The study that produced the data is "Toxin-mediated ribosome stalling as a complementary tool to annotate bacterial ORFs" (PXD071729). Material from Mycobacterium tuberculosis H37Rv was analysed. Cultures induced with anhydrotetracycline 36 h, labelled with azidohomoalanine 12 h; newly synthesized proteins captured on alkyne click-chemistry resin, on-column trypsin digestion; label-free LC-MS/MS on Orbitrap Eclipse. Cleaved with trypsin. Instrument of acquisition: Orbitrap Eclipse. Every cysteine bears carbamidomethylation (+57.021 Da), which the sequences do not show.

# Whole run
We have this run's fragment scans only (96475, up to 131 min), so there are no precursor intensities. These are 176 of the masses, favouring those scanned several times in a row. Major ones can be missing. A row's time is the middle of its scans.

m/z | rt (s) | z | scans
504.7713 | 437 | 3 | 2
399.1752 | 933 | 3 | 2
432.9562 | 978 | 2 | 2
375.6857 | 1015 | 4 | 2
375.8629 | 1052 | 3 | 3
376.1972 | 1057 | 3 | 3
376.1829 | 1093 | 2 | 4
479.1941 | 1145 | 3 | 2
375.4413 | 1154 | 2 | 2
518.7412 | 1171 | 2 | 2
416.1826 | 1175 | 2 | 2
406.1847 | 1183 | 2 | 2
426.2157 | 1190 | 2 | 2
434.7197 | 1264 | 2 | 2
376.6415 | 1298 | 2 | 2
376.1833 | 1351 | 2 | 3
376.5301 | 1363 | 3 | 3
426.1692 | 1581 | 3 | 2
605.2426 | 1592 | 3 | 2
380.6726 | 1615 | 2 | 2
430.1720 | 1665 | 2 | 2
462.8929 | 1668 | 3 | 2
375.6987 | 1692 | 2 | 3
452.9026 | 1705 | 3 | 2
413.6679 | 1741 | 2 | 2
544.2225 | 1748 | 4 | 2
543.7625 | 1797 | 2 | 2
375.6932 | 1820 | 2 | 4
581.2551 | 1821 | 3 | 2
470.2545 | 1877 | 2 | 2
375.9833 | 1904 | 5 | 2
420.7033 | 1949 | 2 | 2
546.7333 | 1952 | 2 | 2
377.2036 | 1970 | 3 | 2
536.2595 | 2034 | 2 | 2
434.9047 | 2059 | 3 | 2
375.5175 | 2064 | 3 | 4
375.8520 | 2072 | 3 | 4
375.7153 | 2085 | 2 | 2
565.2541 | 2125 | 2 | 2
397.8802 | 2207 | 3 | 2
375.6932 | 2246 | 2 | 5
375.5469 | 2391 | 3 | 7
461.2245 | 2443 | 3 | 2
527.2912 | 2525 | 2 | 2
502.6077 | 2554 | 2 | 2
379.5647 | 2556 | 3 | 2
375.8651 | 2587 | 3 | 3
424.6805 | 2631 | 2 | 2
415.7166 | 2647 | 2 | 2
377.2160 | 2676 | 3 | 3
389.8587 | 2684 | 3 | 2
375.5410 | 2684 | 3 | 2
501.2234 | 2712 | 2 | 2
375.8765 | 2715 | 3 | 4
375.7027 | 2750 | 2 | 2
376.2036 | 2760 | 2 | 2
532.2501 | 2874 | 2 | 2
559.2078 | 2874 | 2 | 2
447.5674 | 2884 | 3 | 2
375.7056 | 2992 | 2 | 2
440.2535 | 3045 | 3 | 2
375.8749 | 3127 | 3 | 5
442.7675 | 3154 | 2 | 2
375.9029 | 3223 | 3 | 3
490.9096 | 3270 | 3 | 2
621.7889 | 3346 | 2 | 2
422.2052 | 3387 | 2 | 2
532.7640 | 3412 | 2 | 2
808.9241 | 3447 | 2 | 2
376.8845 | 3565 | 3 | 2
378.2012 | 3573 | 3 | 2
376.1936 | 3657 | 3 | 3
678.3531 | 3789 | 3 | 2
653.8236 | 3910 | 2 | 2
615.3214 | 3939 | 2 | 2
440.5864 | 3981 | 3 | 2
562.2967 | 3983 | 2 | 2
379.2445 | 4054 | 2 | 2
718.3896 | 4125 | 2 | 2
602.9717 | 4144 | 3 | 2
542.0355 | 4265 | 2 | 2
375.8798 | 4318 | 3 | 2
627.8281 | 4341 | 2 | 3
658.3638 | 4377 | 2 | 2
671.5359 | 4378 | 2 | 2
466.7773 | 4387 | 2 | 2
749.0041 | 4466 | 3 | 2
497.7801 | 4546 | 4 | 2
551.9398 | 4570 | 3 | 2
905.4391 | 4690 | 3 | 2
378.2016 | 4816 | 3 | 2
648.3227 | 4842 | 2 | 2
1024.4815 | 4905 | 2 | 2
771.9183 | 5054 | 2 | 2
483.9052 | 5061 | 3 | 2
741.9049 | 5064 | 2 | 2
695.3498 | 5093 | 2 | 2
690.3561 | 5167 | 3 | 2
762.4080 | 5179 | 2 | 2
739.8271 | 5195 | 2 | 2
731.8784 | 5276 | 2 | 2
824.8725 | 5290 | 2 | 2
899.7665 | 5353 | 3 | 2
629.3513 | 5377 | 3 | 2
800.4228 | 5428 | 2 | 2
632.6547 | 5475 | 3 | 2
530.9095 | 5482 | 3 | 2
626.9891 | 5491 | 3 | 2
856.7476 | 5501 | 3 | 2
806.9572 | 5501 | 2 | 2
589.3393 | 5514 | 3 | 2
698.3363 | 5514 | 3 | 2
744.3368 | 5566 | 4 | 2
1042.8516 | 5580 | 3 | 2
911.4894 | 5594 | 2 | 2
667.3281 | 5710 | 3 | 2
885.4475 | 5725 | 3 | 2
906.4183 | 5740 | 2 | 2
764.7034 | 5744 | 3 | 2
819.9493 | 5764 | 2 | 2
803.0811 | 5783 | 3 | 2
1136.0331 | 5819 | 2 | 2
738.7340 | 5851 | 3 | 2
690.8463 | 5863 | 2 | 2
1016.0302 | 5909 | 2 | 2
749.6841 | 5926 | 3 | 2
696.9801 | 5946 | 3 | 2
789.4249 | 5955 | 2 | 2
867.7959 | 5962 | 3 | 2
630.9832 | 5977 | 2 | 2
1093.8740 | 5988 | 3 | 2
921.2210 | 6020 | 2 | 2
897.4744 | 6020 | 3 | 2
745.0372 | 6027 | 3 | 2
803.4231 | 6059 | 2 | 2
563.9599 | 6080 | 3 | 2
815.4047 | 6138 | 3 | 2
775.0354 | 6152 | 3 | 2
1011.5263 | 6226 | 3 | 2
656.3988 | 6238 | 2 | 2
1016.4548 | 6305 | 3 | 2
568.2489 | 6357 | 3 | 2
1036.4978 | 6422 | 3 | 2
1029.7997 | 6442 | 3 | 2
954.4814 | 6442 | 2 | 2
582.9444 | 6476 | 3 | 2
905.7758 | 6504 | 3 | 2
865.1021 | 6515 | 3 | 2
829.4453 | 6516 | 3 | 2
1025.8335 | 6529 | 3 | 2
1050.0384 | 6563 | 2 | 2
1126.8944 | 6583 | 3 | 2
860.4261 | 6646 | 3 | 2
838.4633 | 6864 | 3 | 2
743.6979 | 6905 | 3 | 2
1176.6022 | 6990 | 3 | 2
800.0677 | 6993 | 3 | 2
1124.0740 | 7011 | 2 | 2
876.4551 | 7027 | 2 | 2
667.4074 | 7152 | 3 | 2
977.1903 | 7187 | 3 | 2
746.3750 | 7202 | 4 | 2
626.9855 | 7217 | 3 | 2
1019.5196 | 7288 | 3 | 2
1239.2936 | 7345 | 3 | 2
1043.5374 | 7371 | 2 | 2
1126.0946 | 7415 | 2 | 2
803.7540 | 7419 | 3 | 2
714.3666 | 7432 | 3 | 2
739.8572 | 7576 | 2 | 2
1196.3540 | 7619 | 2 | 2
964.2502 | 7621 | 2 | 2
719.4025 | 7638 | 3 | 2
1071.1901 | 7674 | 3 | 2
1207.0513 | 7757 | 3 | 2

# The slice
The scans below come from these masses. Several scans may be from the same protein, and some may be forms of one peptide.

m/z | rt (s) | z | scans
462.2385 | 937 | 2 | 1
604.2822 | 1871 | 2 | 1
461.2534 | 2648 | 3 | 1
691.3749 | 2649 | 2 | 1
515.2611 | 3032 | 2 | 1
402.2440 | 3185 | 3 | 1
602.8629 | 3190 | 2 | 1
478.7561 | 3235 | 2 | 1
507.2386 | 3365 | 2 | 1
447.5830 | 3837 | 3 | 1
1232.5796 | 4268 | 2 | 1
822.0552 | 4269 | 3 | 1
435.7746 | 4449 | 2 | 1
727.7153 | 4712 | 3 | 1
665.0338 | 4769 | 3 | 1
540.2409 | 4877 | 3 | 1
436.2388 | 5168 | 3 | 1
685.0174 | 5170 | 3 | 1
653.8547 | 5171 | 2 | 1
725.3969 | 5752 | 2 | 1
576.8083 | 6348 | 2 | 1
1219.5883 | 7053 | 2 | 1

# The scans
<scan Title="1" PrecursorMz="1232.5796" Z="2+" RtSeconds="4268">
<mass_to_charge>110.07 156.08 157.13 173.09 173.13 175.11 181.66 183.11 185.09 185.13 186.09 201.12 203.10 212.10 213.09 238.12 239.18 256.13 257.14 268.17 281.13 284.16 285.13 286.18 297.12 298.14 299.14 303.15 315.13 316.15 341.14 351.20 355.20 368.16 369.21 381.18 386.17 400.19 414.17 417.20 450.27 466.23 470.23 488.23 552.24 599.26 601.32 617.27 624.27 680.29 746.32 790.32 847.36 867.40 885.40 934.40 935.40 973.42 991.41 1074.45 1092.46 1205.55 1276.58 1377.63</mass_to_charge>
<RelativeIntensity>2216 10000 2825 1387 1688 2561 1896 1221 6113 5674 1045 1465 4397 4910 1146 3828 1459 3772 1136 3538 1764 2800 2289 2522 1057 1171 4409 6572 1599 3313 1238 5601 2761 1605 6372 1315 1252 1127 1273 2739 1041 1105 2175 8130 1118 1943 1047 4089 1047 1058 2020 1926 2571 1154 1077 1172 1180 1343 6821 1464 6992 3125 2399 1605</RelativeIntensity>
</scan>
Peaks accounted for: y1 +H at 156.08 | y2 +F at 303.15 | y4 +GQ at 488.23 | y5 +E at 617.27 | y6 +E at 746.32 | y7 +T at 847.36 | y8 +S at 934.40 | y9 +G at 991.41 | y10 +T at 1092.46 | y11 +L at 1205.55 | y12 +A at 1276.58 | y13 +T at 1377.63 | b2 +IA at 185.13 | b3 +T at 286.18 | b6 +TVD at 601.32 | y2-H2O at 285.13 | y5-H2O at 599.26 | y9-H2O at 973.42 | y10-H2O at 1074.45 | b3-H2O at 268.17 | b4-H2O at 369.21 | a2 at 157.13 | AT internal at 173.09 | TV-CO internal at 173.13 | TT-CO internal at 175.11 | TV-H2O internal at 183.11 | DP-CO internal at 185.09 | GQ internal at 186.09 | TV internal at 201.12 | TT internal at 203.10 | PN internal at 212.10 | DP internal at 213.09 | PNS-H2O internal at 281.13 | EGQ-H2O internal at 297.12 | TVD-H2O internal at 298.14 | PNS internal at 299.14 | EGQ internal at 315.13 | TVD internal at 316.15 | PNSS internal at 386.17 | TTVD internal at 417.20 | H immonium at 110.07 | y8 13C at 935.40
Possible identities:
- IATTVDPNSSTTALTGSTEEGQFH [high, 99%]

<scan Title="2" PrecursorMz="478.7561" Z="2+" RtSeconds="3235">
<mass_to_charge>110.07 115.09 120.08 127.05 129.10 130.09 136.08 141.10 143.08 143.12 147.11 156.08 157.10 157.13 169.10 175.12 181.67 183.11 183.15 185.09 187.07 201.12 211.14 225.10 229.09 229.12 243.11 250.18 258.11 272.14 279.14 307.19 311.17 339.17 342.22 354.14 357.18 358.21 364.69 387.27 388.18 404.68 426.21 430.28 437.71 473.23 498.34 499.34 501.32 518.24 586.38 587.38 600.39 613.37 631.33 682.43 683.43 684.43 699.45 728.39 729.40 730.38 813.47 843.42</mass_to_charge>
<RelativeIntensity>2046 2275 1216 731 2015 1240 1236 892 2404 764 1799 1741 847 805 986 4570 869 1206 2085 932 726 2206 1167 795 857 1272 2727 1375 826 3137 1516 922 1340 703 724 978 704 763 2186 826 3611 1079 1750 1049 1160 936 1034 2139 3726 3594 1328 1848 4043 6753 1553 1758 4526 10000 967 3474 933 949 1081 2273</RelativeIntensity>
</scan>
Peaks accounted for: y1 +R at 175.12 | y3 +LV at 387.27 | y5 +PE at 613.37 | y5^2+ at 307.19 | y6 +D at 728.39 | y7 +D at 843.42 | b2 +LD at 229.12 | a2 at 201.12
Possible identities:
- LDDPELVR [high, 99%]
Likely co-fragmented peptide: EGAVVALAAR, 2+, precursor 478.78. Ions: b2 at 187.07 | b3 at 258.11 | y4 at 430.28 | y5 at 501.32 | y6 at 600.39 | y7 at 699.45

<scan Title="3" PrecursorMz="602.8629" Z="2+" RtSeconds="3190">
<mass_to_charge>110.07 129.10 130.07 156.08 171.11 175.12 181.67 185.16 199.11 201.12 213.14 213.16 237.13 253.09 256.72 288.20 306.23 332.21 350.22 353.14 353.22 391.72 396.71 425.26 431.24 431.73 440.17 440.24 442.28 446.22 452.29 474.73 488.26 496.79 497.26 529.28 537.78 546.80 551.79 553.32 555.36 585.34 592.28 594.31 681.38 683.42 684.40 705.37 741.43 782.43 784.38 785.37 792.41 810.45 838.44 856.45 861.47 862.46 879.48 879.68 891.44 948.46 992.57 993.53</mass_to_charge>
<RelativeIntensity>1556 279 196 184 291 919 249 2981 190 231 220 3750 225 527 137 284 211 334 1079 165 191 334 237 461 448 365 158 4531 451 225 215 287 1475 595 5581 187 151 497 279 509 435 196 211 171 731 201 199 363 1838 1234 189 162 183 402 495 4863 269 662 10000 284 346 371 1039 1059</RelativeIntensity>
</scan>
Peaks accounted for: y1 +R at 175.12 | y2 +I at 288.20 | y3 +H at 425.26 | y4 +Q at 553.32 | y5 +Q at 681.38 | y6 +T at 782.43 | y6^2+ at 391.72 | y7 +P at 879.48 | y7^2+ at 440.24 | y8 +I at 992.57 | y8^2+ at 496.79 | b2 +VL at 213.16 | y7-H2O at 861.47 | y7-NH3 at 862.46 | y7-H2O^2+ at 431.24 | y7-NH3^2+ at 431.73 | a2 at 185.16 | PT-CO internal at 171.11 | PT internal at 199.11 | PTQQH internal at 592.28 | PTQQHI internal at 705.37 | H immonium at 110.07
Possible identities:
- VLIPTQQHIR [high, 99%]

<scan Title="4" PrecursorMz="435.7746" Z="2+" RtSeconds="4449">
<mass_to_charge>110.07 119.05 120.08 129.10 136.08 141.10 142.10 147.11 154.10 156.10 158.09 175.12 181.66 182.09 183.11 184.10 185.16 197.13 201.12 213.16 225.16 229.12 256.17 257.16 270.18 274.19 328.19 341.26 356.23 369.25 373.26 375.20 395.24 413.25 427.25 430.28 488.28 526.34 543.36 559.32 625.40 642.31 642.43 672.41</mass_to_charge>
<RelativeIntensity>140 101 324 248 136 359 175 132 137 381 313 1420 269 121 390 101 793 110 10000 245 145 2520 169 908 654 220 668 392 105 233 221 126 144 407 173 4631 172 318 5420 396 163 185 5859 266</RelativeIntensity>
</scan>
Peaks accounted for: y1 +R at 175.12 | y2 +V at 274.19 | y3 +V at 373.26 | y4 +G at 430.28 | y5 +L at 543.36 | y6 +V at 642.43 | b2 +DI at 229.12 | b3 +V at 328.19 | y1-NH3 at 158.09 | y2-NH3 at 257.16 | y3-NH3 at 356.23 | y4-NH3 at 413.25 | y5-NH3 at 526.34 | y6-NH3 at 625.40 | a2 at 201.12 | IV-CO internal at 185.16 | IV internal at 213.16 | GVV internal at 256.17 | VLG internal at 270.18 | VLGV internal at 369.25
Possible identities:
- DIVLGVVR [high, 99%]

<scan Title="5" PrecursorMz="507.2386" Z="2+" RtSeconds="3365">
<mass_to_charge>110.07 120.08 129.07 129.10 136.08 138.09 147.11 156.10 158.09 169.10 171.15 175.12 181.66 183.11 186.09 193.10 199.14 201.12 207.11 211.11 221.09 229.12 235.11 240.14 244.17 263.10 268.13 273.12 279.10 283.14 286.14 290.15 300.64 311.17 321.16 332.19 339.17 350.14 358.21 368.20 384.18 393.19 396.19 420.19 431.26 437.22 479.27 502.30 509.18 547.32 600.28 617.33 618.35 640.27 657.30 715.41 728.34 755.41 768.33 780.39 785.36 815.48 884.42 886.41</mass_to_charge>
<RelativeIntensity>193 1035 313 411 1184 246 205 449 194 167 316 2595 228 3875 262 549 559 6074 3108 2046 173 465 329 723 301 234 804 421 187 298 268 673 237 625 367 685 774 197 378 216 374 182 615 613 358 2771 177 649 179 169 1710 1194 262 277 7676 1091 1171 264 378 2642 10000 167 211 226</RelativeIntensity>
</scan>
Peaks accounted for: y1 +R at 175.12 | y2 +D at 290.15 | y3 +F at 437.22 | y4 +Y at 600.28 | y4^2+ at 300.64 | y5 +G at 657.30 | y6 +A at 728.34 | y7 +G at 785.36 | y8 +V at 884.42 | b2 +EV at 229.12 | b3 +G at 286.14 | y1-NH3 at 158.09 | y2-NH3 at 273.12 | y3-NH3 at 420.19 | y5-NH3 at 640.27 | y7-NH3 at 768.33 | y7-H2O^2+ at 384.18 | b2-H2O at 211.11 | b3-H2O at 268.13 | b4-H2O at 339.17 | b5-H2O at 396.19 | a2 at 201.12 | GA internal at 129.07 | GAG internal at 186.09 | GY-CO internal at 193.10 | GY internal at 221.09 | FD internal at 263.10 | F immonium at 120.08 | Y immonium at 136.08
Possible identities:
- EVGAGYFDR [high, 99%]
Likely co-fragmented peptide: SFYDAVGGAK, 2+, precursor 507.75. Ions: y1 at 147.11 | b2 at 235.11 | y4 at 332.19 | y5 at 431.26 | y6 at 502.30 | y7 at 617.33 | y8 at 780.39

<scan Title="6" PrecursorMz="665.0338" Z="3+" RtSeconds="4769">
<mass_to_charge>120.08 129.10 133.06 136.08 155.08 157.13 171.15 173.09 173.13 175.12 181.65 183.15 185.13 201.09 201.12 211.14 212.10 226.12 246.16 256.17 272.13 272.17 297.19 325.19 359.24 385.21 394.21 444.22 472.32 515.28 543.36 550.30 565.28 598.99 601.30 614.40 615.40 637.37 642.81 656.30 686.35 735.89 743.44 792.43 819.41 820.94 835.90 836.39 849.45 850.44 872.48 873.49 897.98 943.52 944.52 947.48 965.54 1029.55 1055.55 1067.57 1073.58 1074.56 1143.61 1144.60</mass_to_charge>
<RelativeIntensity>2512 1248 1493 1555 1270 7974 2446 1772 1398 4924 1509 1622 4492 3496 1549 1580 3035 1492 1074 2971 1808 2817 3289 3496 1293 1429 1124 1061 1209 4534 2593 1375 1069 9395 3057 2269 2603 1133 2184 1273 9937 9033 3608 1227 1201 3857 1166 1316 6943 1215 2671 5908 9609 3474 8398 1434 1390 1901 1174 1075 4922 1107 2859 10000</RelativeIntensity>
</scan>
Peaks accounted for: y1 +R at 175.12 | y4 +PGD at 444.22 | y10^2+ at 550.30 | y13^2+ +SNA at 686.35 | y14^2+ +V at 735.89 | y15^2+ +L at 792.43 | y16^2+ +G at 820.94 | y17^2+ +G at 849.45 | y18^2+ +P at 897.98 | y18^3+ at 598.99 | a2 at 171.15 | PGG internal at 212.10 | PGGL internal at 325.19
Possible identities:
- VVPGGLVSNAIVGETRPGDR [fairly high, 90%]

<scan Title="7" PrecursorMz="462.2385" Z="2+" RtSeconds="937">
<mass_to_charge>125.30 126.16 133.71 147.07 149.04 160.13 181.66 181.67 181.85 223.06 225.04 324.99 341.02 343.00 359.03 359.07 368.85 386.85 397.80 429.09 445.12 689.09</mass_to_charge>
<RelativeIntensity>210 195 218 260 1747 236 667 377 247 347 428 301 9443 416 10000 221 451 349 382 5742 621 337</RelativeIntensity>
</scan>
Peaks accounted for: -
Possible identities: unassigned

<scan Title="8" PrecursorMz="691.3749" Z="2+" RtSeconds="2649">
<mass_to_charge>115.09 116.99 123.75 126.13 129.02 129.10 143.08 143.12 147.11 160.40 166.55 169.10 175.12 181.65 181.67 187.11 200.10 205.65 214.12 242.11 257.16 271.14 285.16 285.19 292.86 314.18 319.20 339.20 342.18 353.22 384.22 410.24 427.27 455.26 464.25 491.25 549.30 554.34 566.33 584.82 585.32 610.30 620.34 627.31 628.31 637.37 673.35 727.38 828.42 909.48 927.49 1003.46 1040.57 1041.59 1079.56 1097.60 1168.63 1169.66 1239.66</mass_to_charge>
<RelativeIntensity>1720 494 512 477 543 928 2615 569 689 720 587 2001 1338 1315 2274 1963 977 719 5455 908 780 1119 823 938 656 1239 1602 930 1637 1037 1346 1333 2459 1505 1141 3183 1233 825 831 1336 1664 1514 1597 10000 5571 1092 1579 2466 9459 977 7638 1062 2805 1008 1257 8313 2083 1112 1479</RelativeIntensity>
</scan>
Peaks accounted for: y1 +K at 147.11 | y3 +AT at 319.20 | y5 +GD at 491.25 | y6 +H at 628.31 | y7 +V at 727.38 | y8 +T at 828.42 | y9 +V at 927.49 | y9^2+ at 464.25 | y10 +L at 1040.57 | y11 +G at 1097.60 | y11^2+ at 549.30 | y12 +A at 1168.63 | y12^2+ at 584.82 | y13 +A at 1239.66 | y13^2+ at 620.34 | b2 +AA at 143.08 | b3 +A at 214.12 | b4 +A at 285.16 | b5 +G at 342.18 | b6 +L at 455.26 | b7 +V at 554.34 | y1-H2O at 129.10 | y6-H2O at 610.30 | y9-H2O at 909.48 | b8-H2O at 637.37 | a2 at 115.09 | a4 at 257.16 | a5 at 314.18 | a6 at 427.27 | AAG internal at 200.10 | AAAG internal at 271.14 | y12^2+ 13C at 585.32
Possible identities:
- AAAAGLVTVHGDATK [high, 99%]

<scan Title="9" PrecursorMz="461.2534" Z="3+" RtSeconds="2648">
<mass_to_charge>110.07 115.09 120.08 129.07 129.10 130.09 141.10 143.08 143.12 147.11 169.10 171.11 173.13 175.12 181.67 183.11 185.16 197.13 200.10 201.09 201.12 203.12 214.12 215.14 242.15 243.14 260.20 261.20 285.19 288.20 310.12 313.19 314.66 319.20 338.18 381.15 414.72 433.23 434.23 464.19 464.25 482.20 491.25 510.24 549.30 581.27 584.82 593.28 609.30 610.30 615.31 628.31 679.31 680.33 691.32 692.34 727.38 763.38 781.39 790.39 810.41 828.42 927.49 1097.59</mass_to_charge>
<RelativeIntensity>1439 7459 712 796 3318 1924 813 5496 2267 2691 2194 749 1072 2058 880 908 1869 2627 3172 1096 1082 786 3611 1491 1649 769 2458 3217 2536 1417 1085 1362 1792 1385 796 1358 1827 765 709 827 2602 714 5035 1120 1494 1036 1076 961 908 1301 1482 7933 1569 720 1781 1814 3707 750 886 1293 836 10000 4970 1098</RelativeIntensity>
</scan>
Same neutral mass as scan 8, in a different charge state and at about the same time. Recurring here: scan 8's y6, y7, y8, y9, y9^2+, y11, y11^2+ and y12^2+.
Peaks accounted for: y1 +K at 147.11 | y3 +AT at 319.20 | y4 +D at 434.23 | y5 +G at 491.25 | y6 +H at 628.31 | y6^2+ at 314.66 | y7 +V at 727.38 | y8 +T at 828.42 | y8^2+ at 414.72 | y9 +V at 927.49 | y9^2+ at 464.25 | y11 +GL at 1097.59 | y11^2+ at 549.30 | y12^2+ +A at 584.82 | b2 +AA at 143.08 | b3 +A at 214.12 | y1-H2O at 129.10 | y1-NH3 at 130.09 | y6-H2O at 610.30 | y8-H2O at 810.41 | a2 at 115.09 | AG internal at 129.07 | GL-CO internal at 143.12 | GL internal at 171.11 | VT-CO internal at 173.13 | VT-H2O internal at 183.11 | AAG internal at 200.10 | VT internal at 201.12 | AGL internal at 242.15 | HGD internal at 310.12 | AAGL internal at 313.19 | TVH internal at 338.18 | HGDA internal at 381.15 | H immonium at 110.07
Possible identities:
- AAAAGLVTVHGDATK [high, 99%]

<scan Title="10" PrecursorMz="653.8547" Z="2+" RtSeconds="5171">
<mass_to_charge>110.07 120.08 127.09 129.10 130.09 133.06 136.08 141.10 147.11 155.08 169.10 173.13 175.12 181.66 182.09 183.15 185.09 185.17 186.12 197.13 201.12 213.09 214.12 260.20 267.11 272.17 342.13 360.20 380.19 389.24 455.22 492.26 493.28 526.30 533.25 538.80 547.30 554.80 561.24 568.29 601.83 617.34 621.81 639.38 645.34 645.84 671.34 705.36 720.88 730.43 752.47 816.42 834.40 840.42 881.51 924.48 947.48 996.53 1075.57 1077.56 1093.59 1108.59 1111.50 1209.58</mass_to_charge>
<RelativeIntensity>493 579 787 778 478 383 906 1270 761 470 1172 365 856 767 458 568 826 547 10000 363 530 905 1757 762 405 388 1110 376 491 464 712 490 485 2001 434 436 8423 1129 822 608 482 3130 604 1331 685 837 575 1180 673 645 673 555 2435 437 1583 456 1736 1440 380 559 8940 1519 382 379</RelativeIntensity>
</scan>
Peaks accounted for: y1 +K at 147.11 | y2 +L at 260.20 | y3 +E at 389.24 | y4 +H at 526.30 | y5 +L at 639.38 | y6 +L at 752.47 | y7 +E at 881.51 | y8 +D at 996.53 | y9 +P at 1093.59 | y9^2+ at 547.30 | b2 +NV at 214.12 | y1-H2O at 129.10 | y1-NH3 at 130.09 | y9-H2O at 1075.57 | a2 at 186.12 | parent-NH3^2+ at 645.34 | PD-CO internal at 185.09 | VP internal at 197.13 | PD internal at 213.09 | HE internal at 267.11 | PDE internal at 342.13 | LHE internal at 380.19 | PDEL internal at 455.22 | ELLH internal at 493.28 | PDELLH internal at 705.36 | H immonium at 110.07 | parent-NH3^2+ 13C at 645.84
Possible identities:
- NVPDELLHELK [high, 99%]

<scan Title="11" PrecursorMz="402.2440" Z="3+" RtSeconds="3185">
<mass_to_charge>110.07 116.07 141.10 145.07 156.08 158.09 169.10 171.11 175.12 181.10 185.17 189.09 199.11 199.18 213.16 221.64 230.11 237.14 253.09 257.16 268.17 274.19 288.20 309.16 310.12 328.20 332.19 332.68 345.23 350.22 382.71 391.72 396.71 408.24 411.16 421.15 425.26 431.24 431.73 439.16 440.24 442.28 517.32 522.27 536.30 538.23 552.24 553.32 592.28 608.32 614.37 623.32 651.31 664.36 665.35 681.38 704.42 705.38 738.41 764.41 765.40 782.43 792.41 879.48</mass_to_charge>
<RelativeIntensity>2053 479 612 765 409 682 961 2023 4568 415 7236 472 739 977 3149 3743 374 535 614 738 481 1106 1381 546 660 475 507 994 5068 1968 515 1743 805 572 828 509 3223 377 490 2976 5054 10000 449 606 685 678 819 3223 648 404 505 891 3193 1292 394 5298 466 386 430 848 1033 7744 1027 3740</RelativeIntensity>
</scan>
Same neutral mass as scan 3, in a different charge state and at about the same time. Shared peaks include that scan's y2, y3, y4, y5, y6, y6^2+, y7 and y7^2+.
Peaks accounted for: y1 +R at 175.12 | y2 +I at 288.20 | y3 +H at 425.26 | y4 +Q at 553.32 | y5 +Q at 681.38 | y6 +T at 782.43 | y6^2+ at 391.72 | y7 +P at 879.48 | y7^2+ at 440.24 | b2 +VL at 213.16 | y1-NH3 at 158.09 | y3-NH3 at 408.24 | y4-NH3 at 536.30 | y5-NH3 at 664.36 | y5-NH3^2+ at 332.68 | y6-NH3 at 765.40 | y6-H2O^2+ at 382.71 | y7-H2O^2+ at 431.24 | y7-NH3^2+ at 431.73 | a2 at 185.17 | PT-CO internal at 171.11 | PT-H2O internal at 181.10 | PT internal at 199.11 | TQ internal at 230.11 | PTQQH internal at 592.28 | H immonium at 110.07
Possible identities:
- VLIPTQQHIR [high, 99%]

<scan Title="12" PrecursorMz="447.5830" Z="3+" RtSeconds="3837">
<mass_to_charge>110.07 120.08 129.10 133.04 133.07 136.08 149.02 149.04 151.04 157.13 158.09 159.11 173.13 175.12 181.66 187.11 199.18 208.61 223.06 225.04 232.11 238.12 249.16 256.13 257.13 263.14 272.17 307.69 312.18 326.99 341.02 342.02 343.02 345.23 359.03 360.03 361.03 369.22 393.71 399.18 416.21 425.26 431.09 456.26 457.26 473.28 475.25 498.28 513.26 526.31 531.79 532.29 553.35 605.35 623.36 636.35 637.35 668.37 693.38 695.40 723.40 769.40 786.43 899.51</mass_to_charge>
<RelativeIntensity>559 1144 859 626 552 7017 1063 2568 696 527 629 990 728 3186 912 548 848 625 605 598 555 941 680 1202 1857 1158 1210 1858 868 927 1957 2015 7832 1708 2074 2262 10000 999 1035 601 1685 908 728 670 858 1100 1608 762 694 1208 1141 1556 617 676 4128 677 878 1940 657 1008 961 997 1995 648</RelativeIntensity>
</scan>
Peaks accounted for: y1 +R at 175.12 | y2 +H at 312.18 | y3 +L at 425.26 | y4 +T at 526.31 | y5 +P at 623.36 | y6 +Y at 786.43 | y6^2+ at 393.71 | y7 +L at 899.51 | b2 +VS at 187.11 | y1-NH3 at 158.09 | y5-H2O at 605.35 | y6-NH3 at 769.40 | a2 at 159.11 | PGT-H2O internal at 238.12 | PGT internal at 256.13 | H immonium at 110.07 | Y immonium at 136.08
Possible identities:
- VSPGTLYPTLHR [high, 99%]

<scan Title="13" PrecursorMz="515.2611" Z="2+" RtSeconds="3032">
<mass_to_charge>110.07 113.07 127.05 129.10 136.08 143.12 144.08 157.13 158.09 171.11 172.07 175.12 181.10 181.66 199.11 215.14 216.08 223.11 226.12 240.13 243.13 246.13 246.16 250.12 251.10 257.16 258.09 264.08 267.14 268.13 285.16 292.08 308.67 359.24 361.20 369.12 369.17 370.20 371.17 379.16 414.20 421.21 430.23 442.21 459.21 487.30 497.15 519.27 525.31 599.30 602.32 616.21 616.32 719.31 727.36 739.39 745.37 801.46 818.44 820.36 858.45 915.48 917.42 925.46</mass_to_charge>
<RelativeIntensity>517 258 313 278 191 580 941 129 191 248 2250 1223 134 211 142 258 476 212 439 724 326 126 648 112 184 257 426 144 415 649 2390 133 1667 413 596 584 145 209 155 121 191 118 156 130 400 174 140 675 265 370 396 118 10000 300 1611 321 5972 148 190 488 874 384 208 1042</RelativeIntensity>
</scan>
Peaks accounted for: y1 +R at 175.12 | y2 +A at 246.16 | y3 +I at 359.24 | y4 +C at 519.27 | y5 +P at 616.32 | y5^2+ at 308.67 | y6 +E at 745.37 | y7 +I at 858.45 | y8 +G at 915.48 | b2 +NG at 172.07 | b3 +I at 285.16 | b4 +E at 414.20 | y1-NH3 at 158.09 | y5-NH3 at 599.30 | y6-H2O at 727.36 | b3-H2O at 267.14 | b3-NH3 at 268.13 | a2 at 144.08 | a3 at 257.16 | GI-CO internal at 143.12 | GI internal at 171.11 | IE-CO internal at 215.14 | IE internal at 243.13 | PC internal at 258.09 | PCI internal at 371.17
Possible identities:
- NGIEPCIAR [high, 99%]

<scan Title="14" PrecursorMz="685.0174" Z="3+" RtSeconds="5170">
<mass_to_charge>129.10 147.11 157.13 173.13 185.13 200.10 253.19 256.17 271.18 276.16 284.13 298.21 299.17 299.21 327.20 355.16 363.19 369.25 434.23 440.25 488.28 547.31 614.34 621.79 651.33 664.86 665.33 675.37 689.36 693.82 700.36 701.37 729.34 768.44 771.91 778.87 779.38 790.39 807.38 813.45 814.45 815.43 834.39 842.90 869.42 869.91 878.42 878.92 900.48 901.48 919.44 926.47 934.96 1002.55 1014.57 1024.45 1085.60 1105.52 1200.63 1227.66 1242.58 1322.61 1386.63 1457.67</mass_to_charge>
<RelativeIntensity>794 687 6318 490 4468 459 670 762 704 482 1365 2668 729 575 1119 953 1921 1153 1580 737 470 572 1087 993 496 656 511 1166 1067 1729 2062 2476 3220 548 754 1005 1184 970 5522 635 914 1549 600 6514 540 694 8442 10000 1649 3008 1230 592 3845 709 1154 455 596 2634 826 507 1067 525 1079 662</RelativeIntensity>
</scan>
Peaks accounted for: y1 +K at 147.11 | y2 +E at 276.16 | y3 +S at 363.19 | y4 +A at 434.23 | y5 +L at 547.31 | y6 +Q at 675.37 | y7 +D at 790.39 | y8 +E at 919.44 | y9 +W at 1105.52 | y10 +H at 1242.58 | y10^2+ at 621.79 | y12 +GS at 1386.63 | y12^2+ at 693.82 | y13 +A at 1457.67 | y13^2+ at 729.34 | y14^2+ +V at 778.87 | y15^2+ +G at 807.38 | y16^2+ +A at 842.90 | y17^2+ +A at 878.42 | y18^2+ +I at 934.96 | b2 +AL at 185.13 | b3 +I at 298.21 | b4 +A at 369.25 | y1-H2O at 129.10 | y16-NH3^2+ at 834.39 | y17-NH3^2+ at 869.91 | a2 at 157.13 | AAG internal at 200.10 | IAA internal at 256.17 | AAGV internal at 299.17 | y14^2+ 13C at 779.38 | y17^2+ 13C at 878.92
Possible identities:
- ALIAAGVAGSHWEDQLASEK [high, 99%]
Likely co-fragmented peptide: APDALSLPDAELR, 2+, precursor 684.36. Ions: b3 at 284.13 | b4 at 355.16 | y4 at 488.28 | y6 at 700.36 | y7 at 813.45 | y8 at 900.48

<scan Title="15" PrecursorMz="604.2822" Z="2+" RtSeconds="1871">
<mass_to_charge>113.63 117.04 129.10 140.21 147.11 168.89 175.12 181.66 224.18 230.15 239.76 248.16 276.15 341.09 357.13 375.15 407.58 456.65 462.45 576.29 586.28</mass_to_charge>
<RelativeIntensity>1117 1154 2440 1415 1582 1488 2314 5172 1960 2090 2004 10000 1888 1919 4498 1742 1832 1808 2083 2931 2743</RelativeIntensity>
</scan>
Peaks accounted for: -
Possible identities: not identified

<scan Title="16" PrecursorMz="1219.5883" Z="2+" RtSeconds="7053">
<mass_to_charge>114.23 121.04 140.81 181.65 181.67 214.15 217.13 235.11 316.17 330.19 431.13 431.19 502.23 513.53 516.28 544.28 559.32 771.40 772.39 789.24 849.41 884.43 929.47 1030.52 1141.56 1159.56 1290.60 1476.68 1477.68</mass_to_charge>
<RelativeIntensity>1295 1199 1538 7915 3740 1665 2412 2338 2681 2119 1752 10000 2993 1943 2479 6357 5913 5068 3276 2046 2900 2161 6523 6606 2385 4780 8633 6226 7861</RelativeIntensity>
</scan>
Peaks accounted for: y5 at 559.32 | y7 +PD at 771.40 | y9 +GT at 929.47 | y10 +T at 1030.52 | y11 +E at 1159.56 | y12 +M at 1290.60 | y13 +W at 1476.68 | b2 +AY at 235.11 | b8 at 849.41 | y11-H2O at 1141.56 | APF internal at 316.17 | PFAD internal at 431.19 | PFADL internal at 544.28 | y13 13C at 1477.68
Possible identities:
- AYAPFADLIWMETGTPDLEAAR [fairly high, 90%]

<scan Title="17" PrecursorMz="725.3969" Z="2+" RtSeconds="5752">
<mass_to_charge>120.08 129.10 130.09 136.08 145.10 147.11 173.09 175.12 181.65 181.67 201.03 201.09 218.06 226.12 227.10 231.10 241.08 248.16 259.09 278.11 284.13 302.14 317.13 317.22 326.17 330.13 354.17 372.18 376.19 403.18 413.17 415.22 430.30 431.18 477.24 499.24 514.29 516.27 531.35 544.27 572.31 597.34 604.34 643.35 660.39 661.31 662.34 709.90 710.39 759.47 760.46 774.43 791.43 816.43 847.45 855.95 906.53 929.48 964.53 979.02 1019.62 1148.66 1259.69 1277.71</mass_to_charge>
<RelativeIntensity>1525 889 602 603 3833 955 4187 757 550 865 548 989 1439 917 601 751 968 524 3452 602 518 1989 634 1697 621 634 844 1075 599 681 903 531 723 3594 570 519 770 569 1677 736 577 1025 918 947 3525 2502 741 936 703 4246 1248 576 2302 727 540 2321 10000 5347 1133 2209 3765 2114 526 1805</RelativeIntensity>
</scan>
Peaks accounted for: y1 +K at 147.11 | y3 +AV at 317.22 | y4 +I at 430.30 | y5 +T at 531.35 | y6 +E at 660.39 | y7 +V at 759.47 | y8 +F at 906.53 | y9 +I at 1019.62 | y10 +E at 1148.66 | y11 +E at 1277.71 | b2 +TA at 173.09 | b3 +E at 302.14 | b4 +E at 431.18 | b5 +I at 544.27 | y1-H2O at 129.10 | y1-NH3 at 130.09 | y11-H2O at 1259.69 | b3-H2O at 284.13 | b4-H2O at 413.17 | a2 at 145.10 | a4 at 403.18 | AE internal at 201.09 | ET internal at 231.10 | EE-H2O internal at 241.08 | EE internal at 259.09 | AEE internal at 330.13 | EEI-H2O internal at 354.17 | EEI internal at 372.18 | FVE internal at 376.19 | ETIA internal at 415.22 | FVET internal at 477.24 | F immonium at 120.08
Possible identities:
- TAEEIFVETIAVK [high, 99%]

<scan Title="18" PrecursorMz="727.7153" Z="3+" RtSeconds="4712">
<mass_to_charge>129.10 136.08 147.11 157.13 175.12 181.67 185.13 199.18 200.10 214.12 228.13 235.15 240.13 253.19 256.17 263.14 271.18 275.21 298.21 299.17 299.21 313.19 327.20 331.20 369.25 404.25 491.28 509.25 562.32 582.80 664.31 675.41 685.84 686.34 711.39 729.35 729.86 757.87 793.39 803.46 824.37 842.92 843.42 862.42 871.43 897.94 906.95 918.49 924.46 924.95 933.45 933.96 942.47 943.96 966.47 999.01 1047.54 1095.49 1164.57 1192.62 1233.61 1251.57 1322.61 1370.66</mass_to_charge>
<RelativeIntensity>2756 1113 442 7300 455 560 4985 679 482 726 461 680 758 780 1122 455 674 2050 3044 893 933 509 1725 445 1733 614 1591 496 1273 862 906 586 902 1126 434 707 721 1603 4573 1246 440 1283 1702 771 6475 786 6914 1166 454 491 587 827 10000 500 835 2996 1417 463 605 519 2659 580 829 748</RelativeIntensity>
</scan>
Against scan 14, this peptide measures about 128.09 Da heavier. The peaks in common include that scan's b2, b3, b4 and y1. Shifted by that mass: that scan's y2 to 404.25 (y3 here), y3 to 491.28 (y4 here), y4 to 562.32 (y5 here), y5 to 675.41 (y6 here), y6 to 803.46 (y7 here).
Peaks accounted for: y1 +K at 147.11 | y2 +K at 275.21 | y3 +E at 404.25 | y4 +S at 491.28 | y5 +A at 562.32 | y6 +L at 675.41 | y7 +Q at 803.46 | y8 +D at 918.49 | y9 +E at 1047.54 | y10 +W at 1233.61 | y11 +H at 1370.66 | y11^2+ at 685.84 | y12^2+ +S at 729.35 | y13^2+ +G at 757.87 | y14^2+ +A at 793.39 | y15^2+ +V at 842.92 | y16^2+ +G at 871.43 | y17^2+ +A at 906.95 | y18^2+ +A at 942.47 | y19^2+ +I at 999.01 | b2 +AL at 185.13 | b3 +I at 298.21 | b4 +A at 369.25 | y1-H2O at 129.10 | y16-H2O^2+ at 862.42 | y17-H2O^2+ at 897.94 | y18-H2O^2+ at 933.45 | y18-NH3^2+ at 933.96 | a2 at 157.13 | AAG internal at 200.10 | AGV internal at 228.13 | IAA internal at 256.17 | AAGV internal at 299.17 | QLA internal at 313.19 | y11^2+ 13C at 686.34 | y12^2+ 13C at 729.86 | y15^2+ 13C at 843.42
Possible identities:
- ALIAAGVAGSHWEDQLASEKK [high, 99%]

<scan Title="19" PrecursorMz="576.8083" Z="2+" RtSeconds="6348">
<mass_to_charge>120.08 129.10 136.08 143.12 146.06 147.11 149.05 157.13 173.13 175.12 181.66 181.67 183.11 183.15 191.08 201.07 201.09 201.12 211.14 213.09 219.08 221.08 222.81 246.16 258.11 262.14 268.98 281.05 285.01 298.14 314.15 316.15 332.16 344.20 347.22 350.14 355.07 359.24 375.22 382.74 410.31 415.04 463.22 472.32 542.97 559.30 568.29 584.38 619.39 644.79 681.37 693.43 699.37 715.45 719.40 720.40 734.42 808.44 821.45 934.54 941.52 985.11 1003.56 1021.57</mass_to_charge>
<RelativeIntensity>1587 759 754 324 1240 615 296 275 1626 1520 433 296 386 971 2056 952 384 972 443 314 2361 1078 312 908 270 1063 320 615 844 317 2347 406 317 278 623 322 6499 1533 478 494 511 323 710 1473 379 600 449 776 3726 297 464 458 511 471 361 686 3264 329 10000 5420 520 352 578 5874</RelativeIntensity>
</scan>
Peaks accounted for: y1 +R at 175.12 | y2 +A at 246.16 | y3 +L at 359.24 | y4 +L at 472.32 | y5 +F at 619.39 | y6 +D at 734.42 | y7 +S at 821.45 | y8 +L at 934.54 | y9 +S at 1021.57 | b2 +MS at 219.08 | b3 +L at 332.16 | y9-H2O at 1003.56 | b2-H2O at 201.07 | b3-H2O at 314.15 | a2 at 191.08 | parent-NH3^2+ at 568.29 | SL-CO internal at 173.13 | SL-H2O internal at 183.11 | SL internal at 201.12 | LSD internal at 316.15 | LSDF internal at 463.22 | F immonium at 120.08
Possible identities:
- MSLSDFLLAR [high, 99%]

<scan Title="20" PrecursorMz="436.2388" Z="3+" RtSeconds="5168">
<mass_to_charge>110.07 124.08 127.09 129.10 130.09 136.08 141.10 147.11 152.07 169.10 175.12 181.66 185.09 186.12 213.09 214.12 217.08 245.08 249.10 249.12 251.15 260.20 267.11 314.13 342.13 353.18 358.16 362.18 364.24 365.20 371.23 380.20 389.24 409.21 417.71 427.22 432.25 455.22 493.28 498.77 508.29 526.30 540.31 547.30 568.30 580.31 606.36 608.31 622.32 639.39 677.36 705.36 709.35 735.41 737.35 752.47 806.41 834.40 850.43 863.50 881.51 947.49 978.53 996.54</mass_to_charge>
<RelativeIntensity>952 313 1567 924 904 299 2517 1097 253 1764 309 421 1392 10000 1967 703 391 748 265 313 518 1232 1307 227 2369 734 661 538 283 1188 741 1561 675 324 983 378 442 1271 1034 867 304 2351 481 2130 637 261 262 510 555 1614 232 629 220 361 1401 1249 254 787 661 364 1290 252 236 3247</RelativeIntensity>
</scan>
Same neutral mass as scan 10, at another charge and at about the same time. Recurring here: that scan's y2, y3, y4, y5, y6, y7, y8 and y9^2+.
Peaks accounted for: y1 +K at 147.11 | y2 +L at 260.20 | y3 +E at 389.24 | y4 +H at 526.30 | y5 +L at 639.39 | y6 +L at 752.47 | y7 +E at 881.51 | y8 +D at 996.54 | y8^2+ at 498.77 | y9^2+ +P at 547.30 | y9^3+ at 365.20 | b2 +NV at 214.12 | y1-H2O at 129.10 | y1-NH3 at 130.09 | y3-H2O at 371.23 | y4-H2O at 508.29 | y7-H2O at 863.50 | y7-H2O^2+ at 432.25 | y8-H2O at 978.53 | a2 at 186.12 | PD-CO internal at 185.09 | PD internal at 213.09 | DE-CO internal at 217.08 | DE internal at 245.08 | HE-H2O internal at 249.10 | LH internal at 251.15 | HE internal at 267.11 | PDE internal at 342.13 | DEL internal at 358.16 | LHE-H2O internal at 362.18 | LLH internal at 364.24 | LHE internal at 380.20 | PDEL internal at 455.22 | ELLH internal at 493.28 | PDELL internal at 568.30 | PDELLH internal at 705.36 | H immonium at 110.07
Possible identities:
- NVPDELLHELK [high, 99%]

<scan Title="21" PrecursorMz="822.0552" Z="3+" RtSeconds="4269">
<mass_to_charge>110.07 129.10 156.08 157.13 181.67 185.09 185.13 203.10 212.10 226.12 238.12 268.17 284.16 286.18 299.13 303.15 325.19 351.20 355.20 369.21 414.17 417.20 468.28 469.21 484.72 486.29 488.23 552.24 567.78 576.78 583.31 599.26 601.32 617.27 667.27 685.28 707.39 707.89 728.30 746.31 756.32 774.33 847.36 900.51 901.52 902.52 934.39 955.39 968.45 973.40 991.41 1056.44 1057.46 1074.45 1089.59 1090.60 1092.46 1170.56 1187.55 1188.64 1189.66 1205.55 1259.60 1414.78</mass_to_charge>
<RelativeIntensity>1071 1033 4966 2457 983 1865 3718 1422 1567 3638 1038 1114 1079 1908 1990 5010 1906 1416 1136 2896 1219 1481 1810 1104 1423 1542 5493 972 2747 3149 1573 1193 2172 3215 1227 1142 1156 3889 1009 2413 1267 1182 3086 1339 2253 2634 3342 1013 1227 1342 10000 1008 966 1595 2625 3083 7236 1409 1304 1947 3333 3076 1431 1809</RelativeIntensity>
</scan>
The same neutral mass as scan 1, at another charge and at about the same time. The peaks in common include scan 1's y4, y5, y6, y7, y8, y9, y10 and y11.
Peaks accounted for: y1 +H at 156.08 | y2 +F at 303.15 | y4 +GQ at 488.23 | y5 +E at 617.27 | y6 +E at 746.31 | y7 +T at 847.36 | y8 +S at 934.39 | y9 +G at 991.41 | y10 +T at 1092.46 | y11 +L at 1205.55 | b2 +IA at 185.13 | b3 +T at 286.18 | b5 +TV at 486.29 | b6 +D at 601.32 | b13 at 1259.60 | y5-H2O at 599.26 | y6-H2O at 728.30 | y9-H2O at 973.40 | y10-H2O at 1074.45 | b3-H2O at 268.17 | b4-H2O at 369.21 | b5-H2O at 468.28 | b6-H2O at 583.31 | b12-H2O at 1170.56 | a2 at 157.13 | TT-H2O internal at 185.09 | TT internal at 203.10 | PN internal at 212.10 | PNS internal at 299.13 | TTVD internal at 417.20 | H immonium at 110.07
Possible identities:
- IATTVDPNSSTTALTGSTEEGQFH [high, 99%]

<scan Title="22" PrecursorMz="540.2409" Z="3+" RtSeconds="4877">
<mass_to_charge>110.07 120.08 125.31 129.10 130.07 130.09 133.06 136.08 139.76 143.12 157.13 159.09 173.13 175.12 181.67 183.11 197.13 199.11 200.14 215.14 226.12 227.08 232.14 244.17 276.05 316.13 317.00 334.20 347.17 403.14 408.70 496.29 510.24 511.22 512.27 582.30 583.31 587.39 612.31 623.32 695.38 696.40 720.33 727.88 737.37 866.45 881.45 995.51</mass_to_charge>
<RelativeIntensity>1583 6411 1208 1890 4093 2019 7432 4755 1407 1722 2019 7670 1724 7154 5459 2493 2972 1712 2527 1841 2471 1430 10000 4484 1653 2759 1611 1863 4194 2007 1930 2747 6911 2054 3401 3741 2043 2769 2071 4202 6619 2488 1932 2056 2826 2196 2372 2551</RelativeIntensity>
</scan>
Peaks accounted for: -
Possible identities: unknown

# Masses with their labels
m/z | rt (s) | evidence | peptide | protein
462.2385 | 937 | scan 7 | unknown | -
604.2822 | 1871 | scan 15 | unknown | -
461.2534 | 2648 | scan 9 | AAAAGLVTVHGDATK | Possible transmembrane cation transporter (O53346)
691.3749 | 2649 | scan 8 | AAAAGLVTVHGDATK | Possible transmembrane cation transporter (O53346)
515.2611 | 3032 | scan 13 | NGIEPCIAR | icl
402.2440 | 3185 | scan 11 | VLIPTQQHIR | icl
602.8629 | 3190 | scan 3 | VLIPTQQHIR | icl
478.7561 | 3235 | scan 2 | LDDPELVR | nitric oxide dioxygenase (Q7ARS9)
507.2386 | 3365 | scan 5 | EVGAGYFDR | icl
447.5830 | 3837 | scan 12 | VSPGTLYPTLHR | Rv3488
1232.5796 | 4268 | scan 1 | IATTVDPNSSTTALTGSTEEGQFH | icl
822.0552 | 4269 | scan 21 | IATTVDPNSSTTALTGSTEEGQFH | icl
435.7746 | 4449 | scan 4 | DIVLGVVR | Possible transmembrane cation transporter (O53346)
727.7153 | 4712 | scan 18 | ALIAAGVAGSHWEDQLASEKK | icl
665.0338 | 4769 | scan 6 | VVPGGLVSNAIVGETRPGDR | nitric oxide dioxygenase (Q7ARS9)
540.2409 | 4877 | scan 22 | unknown | -
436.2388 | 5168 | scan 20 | NVPDELLHELK | vapB12
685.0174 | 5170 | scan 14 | ALIAAGVAGSHWEDQLASEK | icl
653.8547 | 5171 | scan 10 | NVPDELLHELK | vapB12
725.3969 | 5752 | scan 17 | TAEEIFVETIAVK | gmhA
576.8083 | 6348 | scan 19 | MSLSDFLLAR | vapB12
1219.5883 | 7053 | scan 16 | AYAPFADLIWMETGTPDLEAAR | icl

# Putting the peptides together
- Scans 1, 3, 5, 11, 13, 14, 16, 18 and 21: 7 peptides of Isocitrate lyase (icl, P9WKK7). These scans cover residues 170-190, 198-207, 263-271, 274-295 and 396-428 of its 428 residues.
- Scans 2 and 6: 2 peptides of nitric oxide dioxygenase (Rv0385, Q7ARS9). These scans cover residues 18-25 and 213-232 of its 390 residues.
- Scans 4, 8 and 9: 2 peptides of Possible transmembrane cation transporter (Rv3200c, O53346). These scans cover residues 188-202 and 319-326 of its 355 residues.
- Scans 10, 19 and 20: 2 peptides of Putative antitoxin VapB12 (vapB12, P9WJ53). These scans cover residues 9-19 and 27-36 of its 75 residues.